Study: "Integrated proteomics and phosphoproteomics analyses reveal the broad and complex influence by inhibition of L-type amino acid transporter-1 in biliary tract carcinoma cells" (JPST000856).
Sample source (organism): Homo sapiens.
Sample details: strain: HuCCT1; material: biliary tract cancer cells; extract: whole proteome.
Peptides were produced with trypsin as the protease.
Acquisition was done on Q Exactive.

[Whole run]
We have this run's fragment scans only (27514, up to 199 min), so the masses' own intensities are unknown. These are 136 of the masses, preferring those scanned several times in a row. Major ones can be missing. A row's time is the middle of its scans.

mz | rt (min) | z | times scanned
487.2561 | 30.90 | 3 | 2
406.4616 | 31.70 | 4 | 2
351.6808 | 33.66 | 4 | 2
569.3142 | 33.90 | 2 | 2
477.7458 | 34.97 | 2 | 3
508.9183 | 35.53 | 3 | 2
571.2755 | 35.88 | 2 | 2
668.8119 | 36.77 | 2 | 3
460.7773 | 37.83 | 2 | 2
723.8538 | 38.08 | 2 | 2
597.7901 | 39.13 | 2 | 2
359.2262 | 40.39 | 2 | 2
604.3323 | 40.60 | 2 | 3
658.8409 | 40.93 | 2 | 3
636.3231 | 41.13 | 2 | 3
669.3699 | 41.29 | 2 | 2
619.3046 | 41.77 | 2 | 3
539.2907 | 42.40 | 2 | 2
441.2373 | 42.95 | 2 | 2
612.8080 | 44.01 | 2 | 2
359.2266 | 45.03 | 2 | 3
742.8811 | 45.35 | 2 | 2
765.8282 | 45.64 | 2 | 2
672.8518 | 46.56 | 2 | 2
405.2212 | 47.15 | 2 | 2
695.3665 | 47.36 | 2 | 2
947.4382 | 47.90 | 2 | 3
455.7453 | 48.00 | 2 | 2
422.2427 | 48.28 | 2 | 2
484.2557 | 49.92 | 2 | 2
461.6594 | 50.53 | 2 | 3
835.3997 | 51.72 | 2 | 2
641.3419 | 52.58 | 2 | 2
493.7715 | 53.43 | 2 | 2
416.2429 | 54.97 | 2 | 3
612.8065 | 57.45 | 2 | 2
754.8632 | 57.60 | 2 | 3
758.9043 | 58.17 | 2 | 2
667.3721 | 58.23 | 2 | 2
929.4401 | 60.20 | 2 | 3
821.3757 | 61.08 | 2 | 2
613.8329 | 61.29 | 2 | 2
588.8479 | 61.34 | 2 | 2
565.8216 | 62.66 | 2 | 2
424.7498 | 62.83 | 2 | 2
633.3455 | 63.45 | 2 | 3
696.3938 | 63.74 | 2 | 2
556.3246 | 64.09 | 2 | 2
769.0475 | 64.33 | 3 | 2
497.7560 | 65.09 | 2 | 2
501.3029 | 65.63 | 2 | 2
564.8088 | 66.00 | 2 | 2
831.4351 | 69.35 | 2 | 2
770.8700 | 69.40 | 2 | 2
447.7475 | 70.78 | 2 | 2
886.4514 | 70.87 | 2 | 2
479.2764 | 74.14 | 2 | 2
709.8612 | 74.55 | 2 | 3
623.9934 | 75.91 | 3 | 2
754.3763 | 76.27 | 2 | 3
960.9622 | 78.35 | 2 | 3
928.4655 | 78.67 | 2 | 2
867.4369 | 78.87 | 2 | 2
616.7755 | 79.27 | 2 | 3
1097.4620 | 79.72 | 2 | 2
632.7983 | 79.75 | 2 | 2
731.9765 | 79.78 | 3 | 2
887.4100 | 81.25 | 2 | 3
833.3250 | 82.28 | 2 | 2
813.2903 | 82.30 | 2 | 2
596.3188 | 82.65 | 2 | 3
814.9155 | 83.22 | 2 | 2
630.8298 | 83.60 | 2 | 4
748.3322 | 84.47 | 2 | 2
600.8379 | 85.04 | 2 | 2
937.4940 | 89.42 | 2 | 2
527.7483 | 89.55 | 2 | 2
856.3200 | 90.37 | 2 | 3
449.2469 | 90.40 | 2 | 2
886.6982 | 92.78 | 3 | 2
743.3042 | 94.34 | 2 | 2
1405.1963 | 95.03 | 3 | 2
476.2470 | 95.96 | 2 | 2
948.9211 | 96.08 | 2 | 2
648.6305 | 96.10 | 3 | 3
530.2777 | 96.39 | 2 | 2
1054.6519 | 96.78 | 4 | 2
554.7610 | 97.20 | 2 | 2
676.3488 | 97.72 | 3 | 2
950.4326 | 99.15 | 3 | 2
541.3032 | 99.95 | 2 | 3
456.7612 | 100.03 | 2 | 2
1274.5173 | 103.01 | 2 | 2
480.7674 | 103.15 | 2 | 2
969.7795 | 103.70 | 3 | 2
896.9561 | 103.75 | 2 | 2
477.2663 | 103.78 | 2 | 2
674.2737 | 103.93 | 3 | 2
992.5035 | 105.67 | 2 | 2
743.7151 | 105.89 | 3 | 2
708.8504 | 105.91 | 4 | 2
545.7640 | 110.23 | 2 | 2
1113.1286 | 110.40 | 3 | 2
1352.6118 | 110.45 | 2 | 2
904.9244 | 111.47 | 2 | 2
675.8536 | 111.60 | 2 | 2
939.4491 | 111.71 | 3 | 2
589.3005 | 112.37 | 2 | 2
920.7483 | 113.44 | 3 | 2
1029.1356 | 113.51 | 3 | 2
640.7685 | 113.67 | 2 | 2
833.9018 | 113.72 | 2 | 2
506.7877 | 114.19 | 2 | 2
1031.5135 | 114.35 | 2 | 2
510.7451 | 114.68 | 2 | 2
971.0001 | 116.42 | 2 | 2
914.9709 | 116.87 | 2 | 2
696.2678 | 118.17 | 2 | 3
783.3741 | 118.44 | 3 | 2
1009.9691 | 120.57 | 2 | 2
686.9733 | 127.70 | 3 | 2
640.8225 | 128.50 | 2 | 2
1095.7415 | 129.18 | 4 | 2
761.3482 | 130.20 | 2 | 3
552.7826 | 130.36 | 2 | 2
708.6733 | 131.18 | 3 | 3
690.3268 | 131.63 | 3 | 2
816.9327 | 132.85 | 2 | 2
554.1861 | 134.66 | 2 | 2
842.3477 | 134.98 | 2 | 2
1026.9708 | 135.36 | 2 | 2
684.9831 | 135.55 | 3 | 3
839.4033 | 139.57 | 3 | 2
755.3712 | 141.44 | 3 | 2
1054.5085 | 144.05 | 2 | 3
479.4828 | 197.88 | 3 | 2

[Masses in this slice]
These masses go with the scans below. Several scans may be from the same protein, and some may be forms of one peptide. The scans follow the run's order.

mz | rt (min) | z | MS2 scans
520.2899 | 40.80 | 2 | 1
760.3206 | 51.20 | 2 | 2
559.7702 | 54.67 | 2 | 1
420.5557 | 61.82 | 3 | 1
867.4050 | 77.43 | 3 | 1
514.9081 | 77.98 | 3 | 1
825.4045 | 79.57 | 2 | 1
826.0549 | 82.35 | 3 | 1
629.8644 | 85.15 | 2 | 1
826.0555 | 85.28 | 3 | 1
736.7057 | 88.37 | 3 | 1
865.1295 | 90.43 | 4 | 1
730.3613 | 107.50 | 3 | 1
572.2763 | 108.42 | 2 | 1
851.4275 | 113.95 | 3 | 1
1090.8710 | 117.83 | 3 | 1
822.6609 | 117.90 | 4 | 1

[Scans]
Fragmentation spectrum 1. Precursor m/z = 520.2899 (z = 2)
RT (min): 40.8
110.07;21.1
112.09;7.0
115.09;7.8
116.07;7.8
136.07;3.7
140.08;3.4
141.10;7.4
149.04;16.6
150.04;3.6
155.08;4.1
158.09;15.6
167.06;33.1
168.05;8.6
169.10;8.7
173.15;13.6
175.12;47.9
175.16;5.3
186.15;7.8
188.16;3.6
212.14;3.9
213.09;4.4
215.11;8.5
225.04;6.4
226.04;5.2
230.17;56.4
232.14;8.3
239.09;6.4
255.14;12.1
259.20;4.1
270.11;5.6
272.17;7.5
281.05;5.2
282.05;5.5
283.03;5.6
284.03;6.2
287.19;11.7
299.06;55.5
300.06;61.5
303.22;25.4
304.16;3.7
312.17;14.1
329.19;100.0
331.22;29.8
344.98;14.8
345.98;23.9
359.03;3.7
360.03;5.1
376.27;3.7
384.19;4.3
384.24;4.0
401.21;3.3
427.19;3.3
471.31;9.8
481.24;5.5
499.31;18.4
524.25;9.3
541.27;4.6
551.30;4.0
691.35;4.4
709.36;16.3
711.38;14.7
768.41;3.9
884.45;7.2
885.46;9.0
Candidates, best first:
#1 (tmt)-TPAPDGPR - firm
Protein: Patatin-like phospholipase domain-containing protein 6 (PNPLA6, Q8IY17)
Explained peaks: 175.12: y1 +R | 272.17: y2 +P | 329.19: y3 +G | 541.27: y5 +PD | 709.36: y7 +PA | 331.22: b1 +(tmt)-T | 499.31: b3 +PA | 711.38: b5 +PD | 768.41: b6 +G | 158.09: y1-17 | 255.14: y2-17 | 312.17: y3-17 | 427.19: y4-17 | 524.25: y5-17 | 691.35: y7-18 | 303.22: a1 | 471.31: a3 | 270.11: int PDG | 112.09: immonium R-17 | 230.17: cleaved tag

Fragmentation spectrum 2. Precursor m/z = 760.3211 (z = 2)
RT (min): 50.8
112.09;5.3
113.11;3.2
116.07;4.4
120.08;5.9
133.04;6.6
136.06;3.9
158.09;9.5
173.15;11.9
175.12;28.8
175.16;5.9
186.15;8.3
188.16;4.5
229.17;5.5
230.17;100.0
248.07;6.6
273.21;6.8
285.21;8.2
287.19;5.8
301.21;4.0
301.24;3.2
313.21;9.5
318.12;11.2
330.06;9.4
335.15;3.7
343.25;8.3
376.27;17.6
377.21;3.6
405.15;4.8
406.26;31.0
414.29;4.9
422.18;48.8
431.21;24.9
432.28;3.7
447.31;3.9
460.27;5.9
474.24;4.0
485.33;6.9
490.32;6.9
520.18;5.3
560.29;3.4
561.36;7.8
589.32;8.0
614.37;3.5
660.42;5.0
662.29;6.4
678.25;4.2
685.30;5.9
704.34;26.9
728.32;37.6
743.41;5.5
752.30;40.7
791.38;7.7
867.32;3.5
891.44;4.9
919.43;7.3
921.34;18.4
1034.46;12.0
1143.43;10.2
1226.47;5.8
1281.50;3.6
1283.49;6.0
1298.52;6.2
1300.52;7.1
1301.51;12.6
Candidates, best first:
#1 (tmt)-M(ox)FEDSQDSC(cam)R - firm
Protein: Nuclear autoantigen Sp-100 (SP100, P23497)
Explained peaks: 175.12: y1 +R | 335.15: y2 +C(cam) | 422.18: y3 +S | 752.30: y6 +SQD | 867.32: y7 +D | 1143.43: y9 +FE | 377.21: b1 +(tmt)-M(ox) | 158.09: y1-17 | 318.12: y2-17 | 405.15: y3-17 | 520.18: y4-17 | 460.27: b2-64 | 589.32: b3-64 | 704.34: b4-64 | 791.38: b5-64 | 919.43: b6-64 | 1034.46: b7-64 | 728.32: parent-64(2+) | 112.09: immonium R-17 | 120.08: immonium F | 133.04: immonium C(cam) | 230.17: cleaved tag

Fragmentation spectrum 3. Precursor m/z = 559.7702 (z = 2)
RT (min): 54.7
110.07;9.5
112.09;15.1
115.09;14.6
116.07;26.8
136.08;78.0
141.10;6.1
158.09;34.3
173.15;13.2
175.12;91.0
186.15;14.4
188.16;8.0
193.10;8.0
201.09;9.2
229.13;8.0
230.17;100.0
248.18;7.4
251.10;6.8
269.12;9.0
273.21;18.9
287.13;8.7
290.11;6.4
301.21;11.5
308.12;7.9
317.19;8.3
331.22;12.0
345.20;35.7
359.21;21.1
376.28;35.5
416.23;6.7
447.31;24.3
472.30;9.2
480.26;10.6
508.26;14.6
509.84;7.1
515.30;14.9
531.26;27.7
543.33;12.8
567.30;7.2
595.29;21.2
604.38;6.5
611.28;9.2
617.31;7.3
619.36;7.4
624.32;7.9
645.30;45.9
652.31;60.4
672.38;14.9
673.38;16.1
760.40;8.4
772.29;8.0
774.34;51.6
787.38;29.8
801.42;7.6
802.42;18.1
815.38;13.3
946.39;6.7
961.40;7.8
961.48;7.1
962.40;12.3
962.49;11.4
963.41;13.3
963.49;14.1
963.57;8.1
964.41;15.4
Candidates, best first:
#1 (tmt)-DYSGYQ(deam)R - firm
Protein: Caprin-1 (CAPRIN1, Q14444)
Explained peaks: 175.12: y1 +R | 611.28: y5 | 774.34: y6 +Y | 345.20: b1 +(tmt)-D | 508.26: b2 +Y | 595.29: b3 +S | 652.31: b4 +G | 815.38: b5 +Y | 158.09: y1-17 | 287.13: y2-17 | 480.26: a2 | 567.30: a3 | 624.32: a4 | 787.38: a5 | 290.11: int YSG-18 | 308.12: int YSG | 112.09: immonium R-17 | 136.08: immonium Y | 230.17: cleaved tag

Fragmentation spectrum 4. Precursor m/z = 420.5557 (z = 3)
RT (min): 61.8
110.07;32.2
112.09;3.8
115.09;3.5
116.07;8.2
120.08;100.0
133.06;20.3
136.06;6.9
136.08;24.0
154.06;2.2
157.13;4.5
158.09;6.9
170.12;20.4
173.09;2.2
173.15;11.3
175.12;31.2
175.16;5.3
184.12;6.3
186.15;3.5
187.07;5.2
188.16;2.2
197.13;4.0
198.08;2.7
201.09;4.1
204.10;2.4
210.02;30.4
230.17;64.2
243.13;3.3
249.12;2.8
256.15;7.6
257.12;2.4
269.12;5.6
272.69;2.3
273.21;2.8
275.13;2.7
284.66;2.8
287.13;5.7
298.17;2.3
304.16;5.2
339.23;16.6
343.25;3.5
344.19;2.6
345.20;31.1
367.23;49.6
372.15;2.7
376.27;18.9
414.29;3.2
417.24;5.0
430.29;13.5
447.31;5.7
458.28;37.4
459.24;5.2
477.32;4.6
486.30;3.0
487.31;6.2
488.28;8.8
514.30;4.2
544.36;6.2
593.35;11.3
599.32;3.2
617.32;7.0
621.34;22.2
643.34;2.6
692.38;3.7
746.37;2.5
Candidates, best first:
#1 (tmt)-HFEQ(deam)AIER - firm
Protein: Mitochondrial inner membrane m-AAA protease component AFG3L2 (AFG3L2, Q9Y4W6)
Explained peaks: 175.12: y1 +R | 304.16: y2 +E | 417.24: y3 +I | 488.28: y4 +A | 617.32: y5 +Q(deam) | 746.37: y6 +E | 367.23: b1 +(tmt)-H | 184.12: b1(2+) | 514.30: b2 +F | 643.34: b3 +E | 158.09: y1-17 | 287.13: y2-17 | 599.32: y5-18 | 339.23: a1 | 486.30: a2 | 110.07: immonium H | 112.09: immonium R-17 | 120.08: immonium F | 230.17: cleaved tag

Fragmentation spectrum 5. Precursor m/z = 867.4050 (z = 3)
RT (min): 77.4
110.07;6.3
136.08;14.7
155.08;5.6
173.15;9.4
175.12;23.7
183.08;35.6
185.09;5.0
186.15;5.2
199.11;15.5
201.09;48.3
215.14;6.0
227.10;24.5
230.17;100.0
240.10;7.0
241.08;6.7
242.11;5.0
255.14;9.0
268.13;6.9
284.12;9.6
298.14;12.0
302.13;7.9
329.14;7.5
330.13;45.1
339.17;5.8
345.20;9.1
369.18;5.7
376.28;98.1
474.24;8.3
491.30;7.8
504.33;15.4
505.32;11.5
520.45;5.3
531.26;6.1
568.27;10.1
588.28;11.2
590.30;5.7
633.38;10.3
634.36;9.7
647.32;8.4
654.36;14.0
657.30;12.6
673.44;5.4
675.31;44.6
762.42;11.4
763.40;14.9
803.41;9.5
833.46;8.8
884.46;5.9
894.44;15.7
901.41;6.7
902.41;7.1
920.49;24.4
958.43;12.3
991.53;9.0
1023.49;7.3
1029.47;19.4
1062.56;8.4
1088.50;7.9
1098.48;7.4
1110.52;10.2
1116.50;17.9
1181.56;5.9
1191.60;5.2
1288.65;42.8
Candidates, best first:
#1 (tmt)-DEGGSPEGASP(ox)STASEMEEEK(tmt) at M+2 - good
Protein: Patatin-like phospholipase domain-containing protein 6 (PNPLA6, Q8IY17)
Explained peaks: 376.28: y1 +K(tmt) | 505.32: y2 +E | 634.36: y3 +E | 763.40: y4 +E | 894.44: y5 +M | 1023.49: y6 +E | 1110.52: y7 +S | 1181.56: y8 +A | 345.20: b1 +(tmt)-D | 474.24: b2 +E | 531.26: b3 +G | 588.28: b4 +G | 675.31: b5 +S | 901.41: b7 +PE | 958.43: b8 +G | 1029.47: b9 +A | 1116.50: b10 +S | 657.30: b5-18 | 1098.48: b10-18 | 647.32: a5 | 1088.50: a10 | 242.11: int GSP | 284.12: int PEG | 302.13: int P(ox)ST | 329.14: int GASP(ox) | 230.17: cleaved tag | 902.41: b7 13C

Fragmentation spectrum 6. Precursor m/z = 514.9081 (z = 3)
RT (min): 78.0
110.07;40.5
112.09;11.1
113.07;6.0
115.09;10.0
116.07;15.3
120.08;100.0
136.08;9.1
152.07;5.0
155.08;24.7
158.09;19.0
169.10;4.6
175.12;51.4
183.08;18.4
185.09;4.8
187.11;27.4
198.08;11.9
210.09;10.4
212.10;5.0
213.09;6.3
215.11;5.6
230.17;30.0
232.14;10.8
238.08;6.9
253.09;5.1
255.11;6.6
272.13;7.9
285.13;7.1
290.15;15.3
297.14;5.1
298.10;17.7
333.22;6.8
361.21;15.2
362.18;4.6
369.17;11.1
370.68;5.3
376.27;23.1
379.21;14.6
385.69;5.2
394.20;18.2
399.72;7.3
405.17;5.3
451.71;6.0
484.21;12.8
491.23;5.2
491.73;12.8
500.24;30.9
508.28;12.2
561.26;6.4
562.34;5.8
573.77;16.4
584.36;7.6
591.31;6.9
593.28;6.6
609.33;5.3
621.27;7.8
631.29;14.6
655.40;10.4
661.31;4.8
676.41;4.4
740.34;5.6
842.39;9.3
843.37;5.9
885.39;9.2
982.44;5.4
Candidates, best first:
#1 (tmt)-MFTEDQGVDDR at M+1 - firm
Protein: Nuclear autoantigen Sp-100 (SP100, P23497)
Explained peaks: 175.12: y1 +R | 290.15: y2 +D | 405.17: y3 +D | 561.26: y5 +GV | 361.21: b1 +(tmt)-M | 508.28: b2 +F | 609.33: b3 +T | 158.09: y1-17 | 272.13: y2-18 | 591.31: b3-18 | 333.22: a1 | 112.09: immonium R-17 | 120.08: immonium F | 230.17: cleaved tag

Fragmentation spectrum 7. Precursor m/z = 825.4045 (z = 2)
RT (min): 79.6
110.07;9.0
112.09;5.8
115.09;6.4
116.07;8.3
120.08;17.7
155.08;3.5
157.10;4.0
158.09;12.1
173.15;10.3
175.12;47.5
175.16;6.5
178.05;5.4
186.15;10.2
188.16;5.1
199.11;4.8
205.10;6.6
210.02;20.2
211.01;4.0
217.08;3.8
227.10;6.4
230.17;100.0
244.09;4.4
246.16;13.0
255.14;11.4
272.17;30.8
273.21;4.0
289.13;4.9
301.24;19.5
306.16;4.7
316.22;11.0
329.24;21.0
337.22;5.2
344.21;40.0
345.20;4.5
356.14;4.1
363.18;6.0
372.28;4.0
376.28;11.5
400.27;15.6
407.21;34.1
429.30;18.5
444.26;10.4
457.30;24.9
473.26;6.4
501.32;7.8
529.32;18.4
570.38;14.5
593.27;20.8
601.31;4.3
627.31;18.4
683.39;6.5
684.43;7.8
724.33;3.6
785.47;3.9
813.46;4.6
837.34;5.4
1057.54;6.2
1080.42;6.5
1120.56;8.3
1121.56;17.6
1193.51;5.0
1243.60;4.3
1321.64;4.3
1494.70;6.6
Candidates, best first:
#1 (tmt)-NIINEEDADTMR - firm
Protein: Remodeling and spacing factor 1 (RSF1, Q96T23)
Explained peaks: 175.12: y1 +R | 306.16: y2 +M | 407.21: y3 +T | 593.27: y5 +AD | 837.34: y7 +ED | 1080.42: y9 +NE | 1193.51: y10 +I | 344.21: b1 +(tmt)-N | 457.30: b2 +I | 570.38: b3 +I | 813.46: b5 +NE | 1057.54: b7 +ED | 1243.60: b9 +AD | 158.09: y1-17 | 289.13: y2-17 | 316.22: a1 | 429.30: a2 | 785.47: a5 | 112.09: immonium R-17 | 230.17: cleaved tag

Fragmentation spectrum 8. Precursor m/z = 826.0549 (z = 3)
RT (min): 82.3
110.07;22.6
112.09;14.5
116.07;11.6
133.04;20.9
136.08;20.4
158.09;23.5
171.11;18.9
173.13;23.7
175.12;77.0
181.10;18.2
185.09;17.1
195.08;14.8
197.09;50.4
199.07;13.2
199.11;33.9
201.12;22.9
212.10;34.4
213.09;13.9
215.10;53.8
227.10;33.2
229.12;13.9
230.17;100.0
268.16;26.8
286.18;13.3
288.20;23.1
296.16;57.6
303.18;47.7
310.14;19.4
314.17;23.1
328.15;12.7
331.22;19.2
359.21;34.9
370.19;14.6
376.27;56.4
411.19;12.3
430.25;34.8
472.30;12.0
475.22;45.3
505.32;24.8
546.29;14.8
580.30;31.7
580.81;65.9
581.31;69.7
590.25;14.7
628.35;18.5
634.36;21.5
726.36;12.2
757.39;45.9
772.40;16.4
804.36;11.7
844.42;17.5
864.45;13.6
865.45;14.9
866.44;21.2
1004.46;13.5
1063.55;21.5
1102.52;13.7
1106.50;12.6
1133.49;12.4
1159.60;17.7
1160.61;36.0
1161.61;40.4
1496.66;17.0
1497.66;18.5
Candidates, best first:
#1 (tmt)-AEPTESC(cam)EQIAVQVN(deam)N(deam)GDAGR - fair
#2 (tmt)-AEPTESC(cam)EQIAVQ(deam)VNN(deam)GDAGR - speculative
Too few site-determining ions to place the modification firmly.
Protein: Nuclear autoantigen Sp-100 (SP100, P23497)
Explained peaks (best match): 175.12: y1 +R | 303.18: y3 +AG | 475.22: y5 +GD | 590.25: y6 +N(deam) | 1102.52: y11 | 430.25: b2 +(tmt)-AE | 628.35: b4 +PT | 757.39: b5 +E | 844.42: b6 +S | 1004.46: b7 +C(cam) | 1133.49: b8 +E | 158.09: y1-17 | 310.14: int EPT-18 | 328.15: int EPT | 112.09: immonium R-17 | 133.04: immonium C(cam) | 230.17: cleaved tag

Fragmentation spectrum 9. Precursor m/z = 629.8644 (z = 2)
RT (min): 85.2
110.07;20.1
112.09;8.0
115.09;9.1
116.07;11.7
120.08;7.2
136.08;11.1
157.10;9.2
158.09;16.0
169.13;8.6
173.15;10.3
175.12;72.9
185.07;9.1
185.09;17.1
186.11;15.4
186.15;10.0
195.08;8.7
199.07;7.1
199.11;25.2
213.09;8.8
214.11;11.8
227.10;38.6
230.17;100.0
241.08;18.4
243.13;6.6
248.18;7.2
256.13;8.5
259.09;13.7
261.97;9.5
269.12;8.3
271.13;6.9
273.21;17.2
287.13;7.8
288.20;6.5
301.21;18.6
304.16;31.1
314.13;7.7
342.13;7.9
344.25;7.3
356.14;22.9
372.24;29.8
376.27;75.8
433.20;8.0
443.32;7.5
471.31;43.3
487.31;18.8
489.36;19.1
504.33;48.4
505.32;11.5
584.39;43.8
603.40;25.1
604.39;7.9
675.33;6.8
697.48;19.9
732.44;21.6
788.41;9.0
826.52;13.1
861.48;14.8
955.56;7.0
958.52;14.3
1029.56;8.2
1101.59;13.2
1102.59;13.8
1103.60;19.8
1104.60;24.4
Candidates, best first:
#1 (tmt)-AAVLLEQ(deam)ER - firm
Protein: Splicing factor 3B subunit 2 (SF3B2, Q13435)
Explained peaks: 175.12: y1 +R | 304.16: y2 +E | 433.20: y3 +Q(deam) | 675.33: y5 +LE | 788.41: y6 +L | 958.52: y8 +AV | 301.21: b1 +(tmt)-A | 372.24: b2 +A | 471.31: b3 +V | 584.39: b4 +L | 697.48: b5 +L | 826.52: b6 +E | 955.56: b7 +Q(deam) | 158.09: y1-17 | 287.13: y2-17 | 273.21: a1 | 344.25: a2 | 443.32: a3 | 112.09: immonium R-17 | 230.17: cleaved tag

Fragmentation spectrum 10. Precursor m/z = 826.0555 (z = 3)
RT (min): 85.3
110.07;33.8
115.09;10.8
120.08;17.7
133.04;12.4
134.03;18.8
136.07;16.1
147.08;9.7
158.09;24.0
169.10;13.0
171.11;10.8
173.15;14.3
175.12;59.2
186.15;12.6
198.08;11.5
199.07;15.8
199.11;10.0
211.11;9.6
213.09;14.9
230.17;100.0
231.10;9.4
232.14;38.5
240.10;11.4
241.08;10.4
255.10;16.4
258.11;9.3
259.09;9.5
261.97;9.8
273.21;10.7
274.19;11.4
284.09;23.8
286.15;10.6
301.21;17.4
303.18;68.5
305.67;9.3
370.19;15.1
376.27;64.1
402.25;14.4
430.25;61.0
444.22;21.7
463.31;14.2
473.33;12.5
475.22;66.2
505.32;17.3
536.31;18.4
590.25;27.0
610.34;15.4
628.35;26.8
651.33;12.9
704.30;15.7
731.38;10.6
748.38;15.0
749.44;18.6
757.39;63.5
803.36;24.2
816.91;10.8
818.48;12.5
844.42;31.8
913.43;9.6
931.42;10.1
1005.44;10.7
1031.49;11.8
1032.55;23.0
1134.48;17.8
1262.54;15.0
Candidates, best first:
#1 (tmt)-AEPTESC(cam)EQ(deam)IAVQVNN(deam)GDAGR - fair
Protein: Nuclear autoantigen Sp-100 (SP100, P23497), if the peptide is right
Explained peaks: 175.12: y1 +R | 232.14: y2 +G | 303.18: y3 +A | 475.22: y5 +GD | 590.25: y6 +N(deam) | 704.30: y7 +N | 803.36: y8 +V | 931.42: y9 +Q | 301.21: b1 +(tmt)-A | 430.25: b2 +E | 628.35: b4 +PT | 757.39: b5 +E | 844.42: b6 +S | 1262.54: b9 +C(cam)EQ(deam) | 158.09: y1-17 | 286.15: y3-17 | 610.34: b4-18 | 273.21: a1 | 402.25: a2 | 171.11: int AV | 199.11: int PT | 213.09: int TE-18 | 231.10: int TE | 241.08: int EQ(deam)-18 | 259.09: int EQ(deam) | 133.04: immonium C(cam) | 230.17: cleaved tag

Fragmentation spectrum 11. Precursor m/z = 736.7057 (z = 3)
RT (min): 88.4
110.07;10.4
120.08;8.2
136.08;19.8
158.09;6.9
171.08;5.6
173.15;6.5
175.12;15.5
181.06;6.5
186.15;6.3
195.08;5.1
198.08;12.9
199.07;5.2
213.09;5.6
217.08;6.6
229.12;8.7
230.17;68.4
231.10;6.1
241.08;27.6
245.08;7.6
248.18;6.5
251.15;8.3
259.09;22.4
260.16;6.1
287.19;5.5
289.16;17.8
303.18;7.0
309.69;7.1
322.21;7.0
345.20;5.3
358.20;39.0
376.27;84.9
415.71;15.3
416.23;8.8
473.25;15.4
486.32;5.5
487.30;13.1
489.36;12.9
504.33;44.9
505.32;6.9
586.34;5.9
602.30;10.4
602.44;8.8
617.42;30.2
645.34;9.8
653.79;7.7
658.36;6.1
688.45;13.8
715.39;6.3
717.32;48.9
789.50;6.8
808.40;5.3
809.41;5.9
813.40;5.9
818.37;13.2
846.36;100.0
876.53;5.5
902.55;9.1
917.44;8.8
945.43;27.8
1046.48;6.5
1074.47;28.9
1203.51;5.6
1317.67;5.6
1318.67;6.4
Candidates, best first:
#1 (tmt)-GEGEDEVEEESTALQK(tmt) - firm
Protein: Remodeling and spacing factor 1 (RSF1, Q96T23)
Explained peaks: 376.27: y1 +K(tmt) | 504.33: y2 +Q | 617.42: y3 +L | 688.45: y4 +A | 789.50: y5 +T | 876.53: y6 +S | 287.19: b1 +(tmt)-G | 416.23: b2 +E | 473.25: b3 +G | 602.30: b4 +E | 717.32: b5 +D | 846.36: b6 +E | 945.43: b7 +V | 1074.47: b8 +E | 1203.51: b9 +E | 486.32: y2-18 | 487.30: y2-17 | 818.37: a6 | 917.44: a7 | 1046.48: a8 | 199.07: int ES-18 | 217.08: int ES | 229.12: int EV | 231.10: int EE-28 | 241.08: int EE-18 | 245.08: int ED | 259.09: int EE | 230.17: cleaved tag

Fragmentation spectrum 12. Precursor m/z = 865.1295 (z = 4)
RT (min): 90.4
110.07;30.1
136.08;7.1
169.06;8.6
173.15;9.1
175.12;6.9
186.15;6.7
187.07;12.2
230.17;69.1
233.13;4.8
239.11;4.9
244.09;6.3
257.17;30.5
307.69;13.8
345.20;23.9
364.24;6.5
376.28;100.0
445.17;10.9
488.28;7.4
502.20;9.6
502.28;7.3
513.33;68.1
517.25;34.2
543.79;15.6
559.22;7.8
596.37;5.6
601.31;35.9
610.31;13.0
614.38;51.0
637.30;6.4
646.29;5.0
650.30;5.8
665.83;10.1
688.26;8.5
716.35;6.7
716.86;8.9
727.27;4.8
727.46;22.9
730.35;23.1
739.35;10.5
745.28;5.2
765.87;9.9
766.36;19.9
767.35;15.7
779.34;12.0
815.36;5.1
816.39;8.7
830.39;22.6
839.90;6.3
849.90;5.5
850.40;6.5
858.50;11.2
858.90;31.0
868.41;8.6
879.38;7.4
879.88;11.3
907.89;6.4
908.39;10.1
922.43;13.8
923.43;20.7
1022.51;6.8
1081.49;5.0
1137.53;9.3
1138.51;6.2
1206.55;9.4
Candidates, best first:
#1 (tmt)-DGDEK(tmt)T(ph)DEEAEGPYS(ph)DNEMLTHK(tmt) - tentative
#2 (tmt)-DGDEK(tmt)T(ph)DEEAEGPY(ph)SDNEMLTHK(tmt) - tentative
Too few site-determining ions to place the modification firmly.
Protein: Receptor expression-enhancing protein 3 (REEP3, Q6NUK4)
Explained peaks (best match): 376.28: y1 +K(tmt) | 513.33: y2 +H | 257.17: y2(2+) | 614.38: y3 +T | 307.69: y3(2+) | 727.46: y4 +L | 364.24: y4(2+) | 858.50: y5 +M | 345.20: b1 +(tmt)-D | 517.25: b3 +GD | 646.29: b4 +E | 502.28: b5(2+) +K(tmt) | 650.30: b7(2+) +T(ph)D | 779.34: b9(2+) +EE | 879.38: b11(2+) +AE | 907.89: b12(2+) +G | 596.37: y3-18 | 543.79: b6-98(2+) | 601.31: b7-98(2+) | 665.83: b8-98(2+) | 730.35: b9-98(2+) | 765.87: b10-98(2+) | 830.39: b11-98(2+) | 858.90: b12-98(2+) | 169.06: int EG-18 | 187.07: int EG | 239.11: int TH | 244.09: int NE | 110.07: immonium H | 136.08: immonium Y | 230.17: cleaved tag | 879.88: b11(2+) 13C | 908.39: b12(2+) 13C

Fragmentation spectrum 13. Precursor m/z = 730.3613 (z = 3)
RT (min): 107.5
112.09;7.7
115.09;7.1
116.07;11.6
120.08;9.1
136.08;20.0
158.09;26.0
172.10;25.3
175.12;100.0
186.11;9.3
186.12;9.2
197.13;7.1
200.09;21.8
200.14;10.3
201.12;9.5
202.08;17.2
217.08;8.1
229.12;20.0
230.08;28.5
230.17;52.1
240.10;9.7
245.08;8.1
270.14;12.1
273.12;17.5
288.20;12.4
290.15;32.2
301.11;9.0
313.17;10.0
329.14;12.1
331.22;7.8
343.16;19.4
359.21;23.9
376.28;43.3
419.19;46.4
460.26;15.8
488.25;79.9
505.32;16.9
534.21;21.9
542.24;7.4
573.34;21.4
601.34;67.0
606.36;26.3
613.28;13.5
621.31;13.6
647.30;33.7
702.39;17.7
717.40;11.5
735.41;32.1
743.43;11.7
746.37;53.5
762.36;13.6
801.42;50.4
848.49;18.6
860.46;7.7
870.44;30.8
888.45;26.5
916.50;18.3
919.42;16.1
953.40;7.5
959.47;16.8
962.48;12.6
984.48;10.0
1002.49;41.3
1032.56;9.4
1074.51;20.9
Candidates, best first:
#1 (tmt)-EEIEASNIDNVVLDEDR - firm
Protein: Transcription elongation factor SPT5 (SUPT5H, O00267)
Explained peaks: 175.12: y1 +R | 290.15: y2 +D | 419.19: y3 +E | 534.21: y4 +D | 647.30: y5 +L | 746.37: y6 +V | 959.47: y8 +NV | 1074.51: y9 +D | 359.21: b1 +(tmt)-E | 488.25: b2 +E | 601.34: b3 +I | 801.42: b5 +EA | 888.45: b6 +S | 1002.49: b7 +N | 158.09: y1-17 | 273.12: y2-17 | 870.44: b6-18 | 984.48: b7-18 | 331.22: a1 | 460.26: a2 | 573.34: a3 | 860.46: a6 | 201.12: int ID-28 | 202.08: int SN | 217.08: int DE-28 | 229.12: int ID | 230.08: int DN | 245.08: int DE | 329.14: int DNV | 343.16: int NID | 112.09: immonium R-17 | 230.17: cleaved tag

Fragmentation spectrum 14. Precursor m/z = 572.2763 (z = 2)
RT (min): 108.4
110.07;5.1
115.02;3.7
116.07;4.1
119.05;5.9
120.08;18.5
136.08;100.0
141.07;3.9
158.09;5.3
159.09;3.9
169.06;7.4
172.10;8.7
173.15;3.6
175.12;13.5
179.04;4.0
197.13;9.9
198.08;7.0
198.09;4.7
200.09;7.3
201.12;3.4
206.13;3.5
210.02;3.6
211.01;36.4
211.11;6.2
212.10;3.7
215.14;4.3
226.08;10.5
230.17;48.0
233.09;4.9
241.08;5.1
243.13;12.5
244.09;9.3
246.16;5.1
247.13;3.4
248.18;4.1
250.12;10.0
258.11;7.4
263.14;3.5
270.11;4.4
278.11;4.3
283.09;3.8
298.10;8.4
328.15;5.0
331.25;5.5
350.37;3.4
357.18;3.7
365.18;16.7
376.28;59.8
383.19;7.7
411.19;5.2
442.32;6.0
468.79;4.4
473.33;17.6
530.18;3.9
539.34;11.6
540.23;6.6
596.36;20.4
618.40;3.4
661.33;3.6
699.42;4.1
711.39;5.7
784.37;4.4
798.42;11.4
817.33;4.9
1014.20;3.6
Candidates, best first: no peptide assigned

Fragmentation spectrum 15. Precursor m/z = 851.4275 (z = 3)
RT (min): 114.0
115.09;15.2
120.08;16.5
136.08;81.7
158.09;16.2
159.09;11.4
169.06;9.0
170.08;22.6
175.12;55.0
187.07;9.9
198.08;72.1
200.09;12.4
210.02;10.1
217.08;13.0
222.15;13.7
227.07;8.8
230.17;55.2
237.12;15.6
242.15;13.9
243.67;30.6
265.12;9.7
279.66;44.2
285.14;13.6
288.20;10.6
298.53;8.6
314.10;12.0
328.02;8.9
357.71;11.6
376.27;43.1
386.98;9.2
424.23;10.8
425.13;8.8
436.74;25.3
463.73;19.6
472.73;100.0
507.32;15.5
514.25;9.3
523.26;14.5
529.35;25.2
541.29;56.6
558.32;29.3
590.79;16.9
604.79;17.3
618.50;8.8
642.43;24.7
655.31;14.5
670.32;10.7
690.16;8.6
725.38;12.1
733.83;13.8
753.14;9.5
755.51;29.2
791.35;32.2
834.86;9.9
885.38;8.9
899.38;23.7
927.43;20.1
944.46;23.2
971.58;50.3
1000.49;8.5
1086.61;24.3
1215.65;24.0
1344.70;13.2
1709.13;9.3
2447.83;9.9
Candidates, best first:
#1 (tmt)-GRDPSSDTYEEDSELLLQIR - firm
Protein: SUMO-activating enzyme subunit 1 (SAE1, Q9UBE0)
Explained peaks: 175.12: y1 +R | 288.20: y2 +I | 529.35: y4 +LQ | 642.43: y5 +L | 755.51: y6 +L | 971.58: y8 +SE | 1086.61: y9 +D | 1215.65: y10 +E | 1344.70: y11 +E | 222.15: b2(2+) +(tmt)-GR | 558.32: b3 +D | 279.66: b3(2+) | 944.46: b7 | 472.73: b7(2+) | 523.26: b8(2+) +T | 604.79: b9(2+) +Y | 733.83: b11(2+) +EE | 791.35: b12(2+) +D | 834.86: b13(2+) +S | 899.38: b14(2+) +E | 158.09: y1-17 | 541.29: b3-17 | 725.38: b5-17 | 927.43: b7-17 | 463.73: b7-18(2+) | 514.25: b8-18(2+) | 217.08: int DT | 237.12: int TY-28 | 242.15: int LQ | 265.12: int TY | 136.08: immonium Y | 230.17: cleaved tag

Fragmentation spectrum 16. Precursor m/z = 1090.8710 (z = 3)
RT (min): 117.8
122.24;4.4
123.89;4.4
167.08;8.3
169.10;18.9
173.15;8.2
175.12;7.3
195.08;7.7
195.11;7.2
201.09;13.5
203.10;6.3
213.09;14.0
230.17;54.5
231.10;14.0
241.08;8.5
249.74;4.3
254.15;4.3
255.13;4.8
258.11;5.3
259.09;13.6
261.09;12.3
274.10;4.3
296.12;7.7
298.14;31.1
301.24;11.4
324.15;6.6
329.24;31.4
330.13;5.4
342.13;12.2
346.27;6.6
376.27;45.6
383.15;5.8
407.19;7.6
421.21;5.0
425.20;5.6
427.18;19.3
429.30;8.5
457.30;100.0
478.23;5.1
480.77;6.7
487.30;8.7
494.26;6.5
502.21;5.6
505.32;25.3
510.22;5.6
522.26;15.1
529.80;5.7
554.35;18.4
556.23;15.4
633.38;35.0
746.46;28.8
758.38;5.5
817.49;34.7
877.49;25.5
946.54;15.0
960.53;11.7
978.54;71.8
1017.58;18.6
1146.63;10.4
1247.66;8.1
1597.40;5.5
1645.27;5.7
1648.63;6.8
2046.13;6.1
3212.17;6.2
Candidates, best first:
#1 (tmt)-VQPPPETPAEEEMETETEAEALQEK(tmt) - firm
Protein: Proline-, glutamic acid- and leucine-rich protein 1 (PELP1, Q8IZL8)
Explained peaks: 376.27: y1 +K(tmt) | 505.32: y2 +E | 633.38: y3 +Q | 746.46: y4 +L | 817.49: y5 +A | 946.54: y6 +E | 1017.58: y7 +A | 1247.66: y9 +TE | 329.24: b1 +(tmt)-V | 457.30: b2 +Q | 554.35: b3 +P | 877.49: b6 +PPE | 978.54: b7 +T | 1146.63: b9 +PA | 487.30: y2-18 | 960.53: b7-18 | 301.24: a1 | 429.30: a2 | 169.10: int PA | 195.11: int PP | 201.09: int AE | 203.10: int ET-28 | 213.09: int ET-18 | 231.10: int ET | 241.08: int EE-18 | 258.11: int QE | 259.09: int EE | 261.09: int EM | 298.14: int PAE | 324.15: int PPE | 330.13: int AEE | 421.21: int PPPE | 425.20: int PPET | 427.18: int PAEE | 522.26: int PPPET | 556.23: int PAEEE | 230.17: cleaved tag

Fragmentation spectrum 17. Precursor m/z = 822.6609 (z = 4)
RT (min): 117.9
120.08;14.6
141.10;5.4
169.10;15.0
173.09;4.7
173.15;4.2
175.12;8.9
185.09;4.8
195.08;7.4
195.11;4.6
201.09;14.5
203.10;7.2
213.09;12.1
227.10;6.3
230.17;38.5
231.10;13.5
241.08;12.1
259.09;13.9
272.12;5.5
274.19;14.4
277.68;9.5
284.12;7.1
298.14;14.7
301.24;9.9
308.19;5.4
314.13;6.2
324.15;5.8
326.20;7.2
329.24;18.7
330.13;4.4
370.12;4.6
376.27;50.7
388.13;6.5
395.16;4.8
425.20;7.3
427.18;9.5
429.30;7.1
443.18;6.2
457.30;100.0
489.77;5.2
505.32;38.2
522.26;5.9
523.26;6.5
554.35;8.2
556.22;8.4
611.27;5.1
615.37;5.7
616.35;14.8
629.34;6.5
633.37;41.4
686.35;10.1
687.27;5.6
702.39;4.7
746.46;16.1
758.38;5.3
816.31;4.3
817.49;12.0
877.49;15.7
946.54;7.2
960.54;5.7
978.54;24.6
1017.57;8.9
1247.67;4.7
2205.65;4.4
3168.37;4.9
Candidates, best first:
#1 (tmt)-VQPPPETPAEEEM(ox)ETETEAEALQEK(tmt) at M+1 - good
Protein: Proline-, glutamic acid- and leucine-rich protein 1 (PELP1, Q8IZL8)
Explained peaks: 376.27: y1 +K(tmt) | 505.32: y2 +E | 633.37: y3 +Q | 746.46: y4 +L | 817.49: y5 +A | 946.54: y6 +E | 1017.57: y7 +A | 1247.67: y9 +TE | 329.24: b1 +(tmt)-V | 457.30: b2 +Q | 554.35: b3 +P | 877.49: b6 +PPE | 978.54: b7 +T | 615.37: y3-18 | 616.35: y3-17 | 308.19: y3-18(2+) | 960.54: b7-18 | 301.24: a1 | 429.30: a2 | 141.10: int PA-28 | 169.10: int PA | 173.09: int AE-28 | 195.11: int PP | 201.09: int AE | 203.10: int ET-28 | 213.09: int ET-18 | 227.10: int PE | 231.10: int ET | 241.08: int EE-18 | 259.09: int EE | 272.12: int AEA | 298.14: int PAE | 324.15: int PPE | 330.13: int AEE | 370.12: int EEE-18 | 388.13: int EEE | 425.20: int PPET | 427.18: int PAEE | 522.26: int PPPET | 556.22: int PAEEE | 230.17: cleaved tag | 523.26: int PPPET 13C

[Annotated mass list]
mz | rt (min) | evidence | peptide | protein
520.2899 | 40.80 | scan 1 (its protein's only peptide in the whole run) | (tmt)-TPAPDGPR | PNPLA6 (rests on one peptide)
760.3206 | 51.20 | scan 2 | (tmt)-M(ox)FEDSQDSC(cam)R | SP100
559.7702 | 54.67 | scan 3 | (tmt)-DYSGYQ(deam)R | CAPRIN1
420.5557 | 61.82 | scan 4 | (tmt)-HFEQ(deam)AIER | AFG3L2
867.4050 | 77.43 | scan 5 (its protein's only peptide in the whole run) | (tmt)-DEGGSPEGASP(ox)STASEMEEEK(tmt) at M+2 | PNPLA6 (rests on one peptide)
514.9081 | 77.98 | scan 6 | (tmt)-MFTEDQGVDDR at M+1 | SP100
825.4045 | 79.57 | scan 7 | (tmt)-NIINEEDADTMR | RSF1
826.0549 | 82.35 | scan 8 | (tmt)-AEPTESC(cam)EQIAVQVN(deam)N(deam)GDAGR (site uncertain) | SP100
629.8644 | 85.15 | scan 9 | (tmt)-AAVLLEQ(deam)ER | SF3B2
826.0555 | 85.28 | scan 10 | (tmt)-AEPTESC(cam)EQ(deam)IAVQVNN(deam)GDAGR (uncertain) | SP100, if the peptide is right
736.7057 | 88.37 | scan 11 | (tmt)-GEGEDEVEEESTALQK(tmt) | RSF1
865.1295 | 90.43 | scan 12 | (tmt)-DGDEK(tmt)T(ph)DEEAEGPYS(ph)DNEMLTHK(tmt) (site uncertain) | REEP3
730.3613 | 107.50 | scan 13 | (tmt)-EEIEASNIDNVVLDEDR | SUPT5H
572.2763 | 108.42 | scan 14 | unlabelled | -
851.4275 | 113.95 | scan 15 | (tmt)-GRDPSSDTYEEDSELLLQIR | SAE1
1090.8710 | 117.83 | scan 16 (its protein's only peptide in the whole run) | (tmt)-VQPPPETPAEEEMETETEAEALQEK(tmt) | PELP1 (rests on one peptide)
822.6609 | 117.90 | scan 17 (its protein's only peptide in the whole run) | (tmt)-VQPPPETPAEEEM(ox)ETETEAEALQEK(tmt) at M+1 | PELP1 (rests on one peptide)

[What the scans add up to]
- Scans 1 and 5: 2 peptides of Patatin-like phospholipase domain-containing protein 6 (PNPLA6, Q8IY17). These scans cover residues 88-95 and 1335-1355 of its 1375 residues.
- Scans 2, 6 and 8: 3 peptides of Nuclear autoantigen Sp-100 (SP100, P23497). These scans cover residues 37-47, 88-97 and 242-262 of its 879 residues. Scan 10 may belong here too.
- Scans 7 and 11: 2 peptides of Remodeling and spacing factor 1 (RSF1, Q96T23). These scans cover residues 139-150 and 801-816 of its 1441 residues.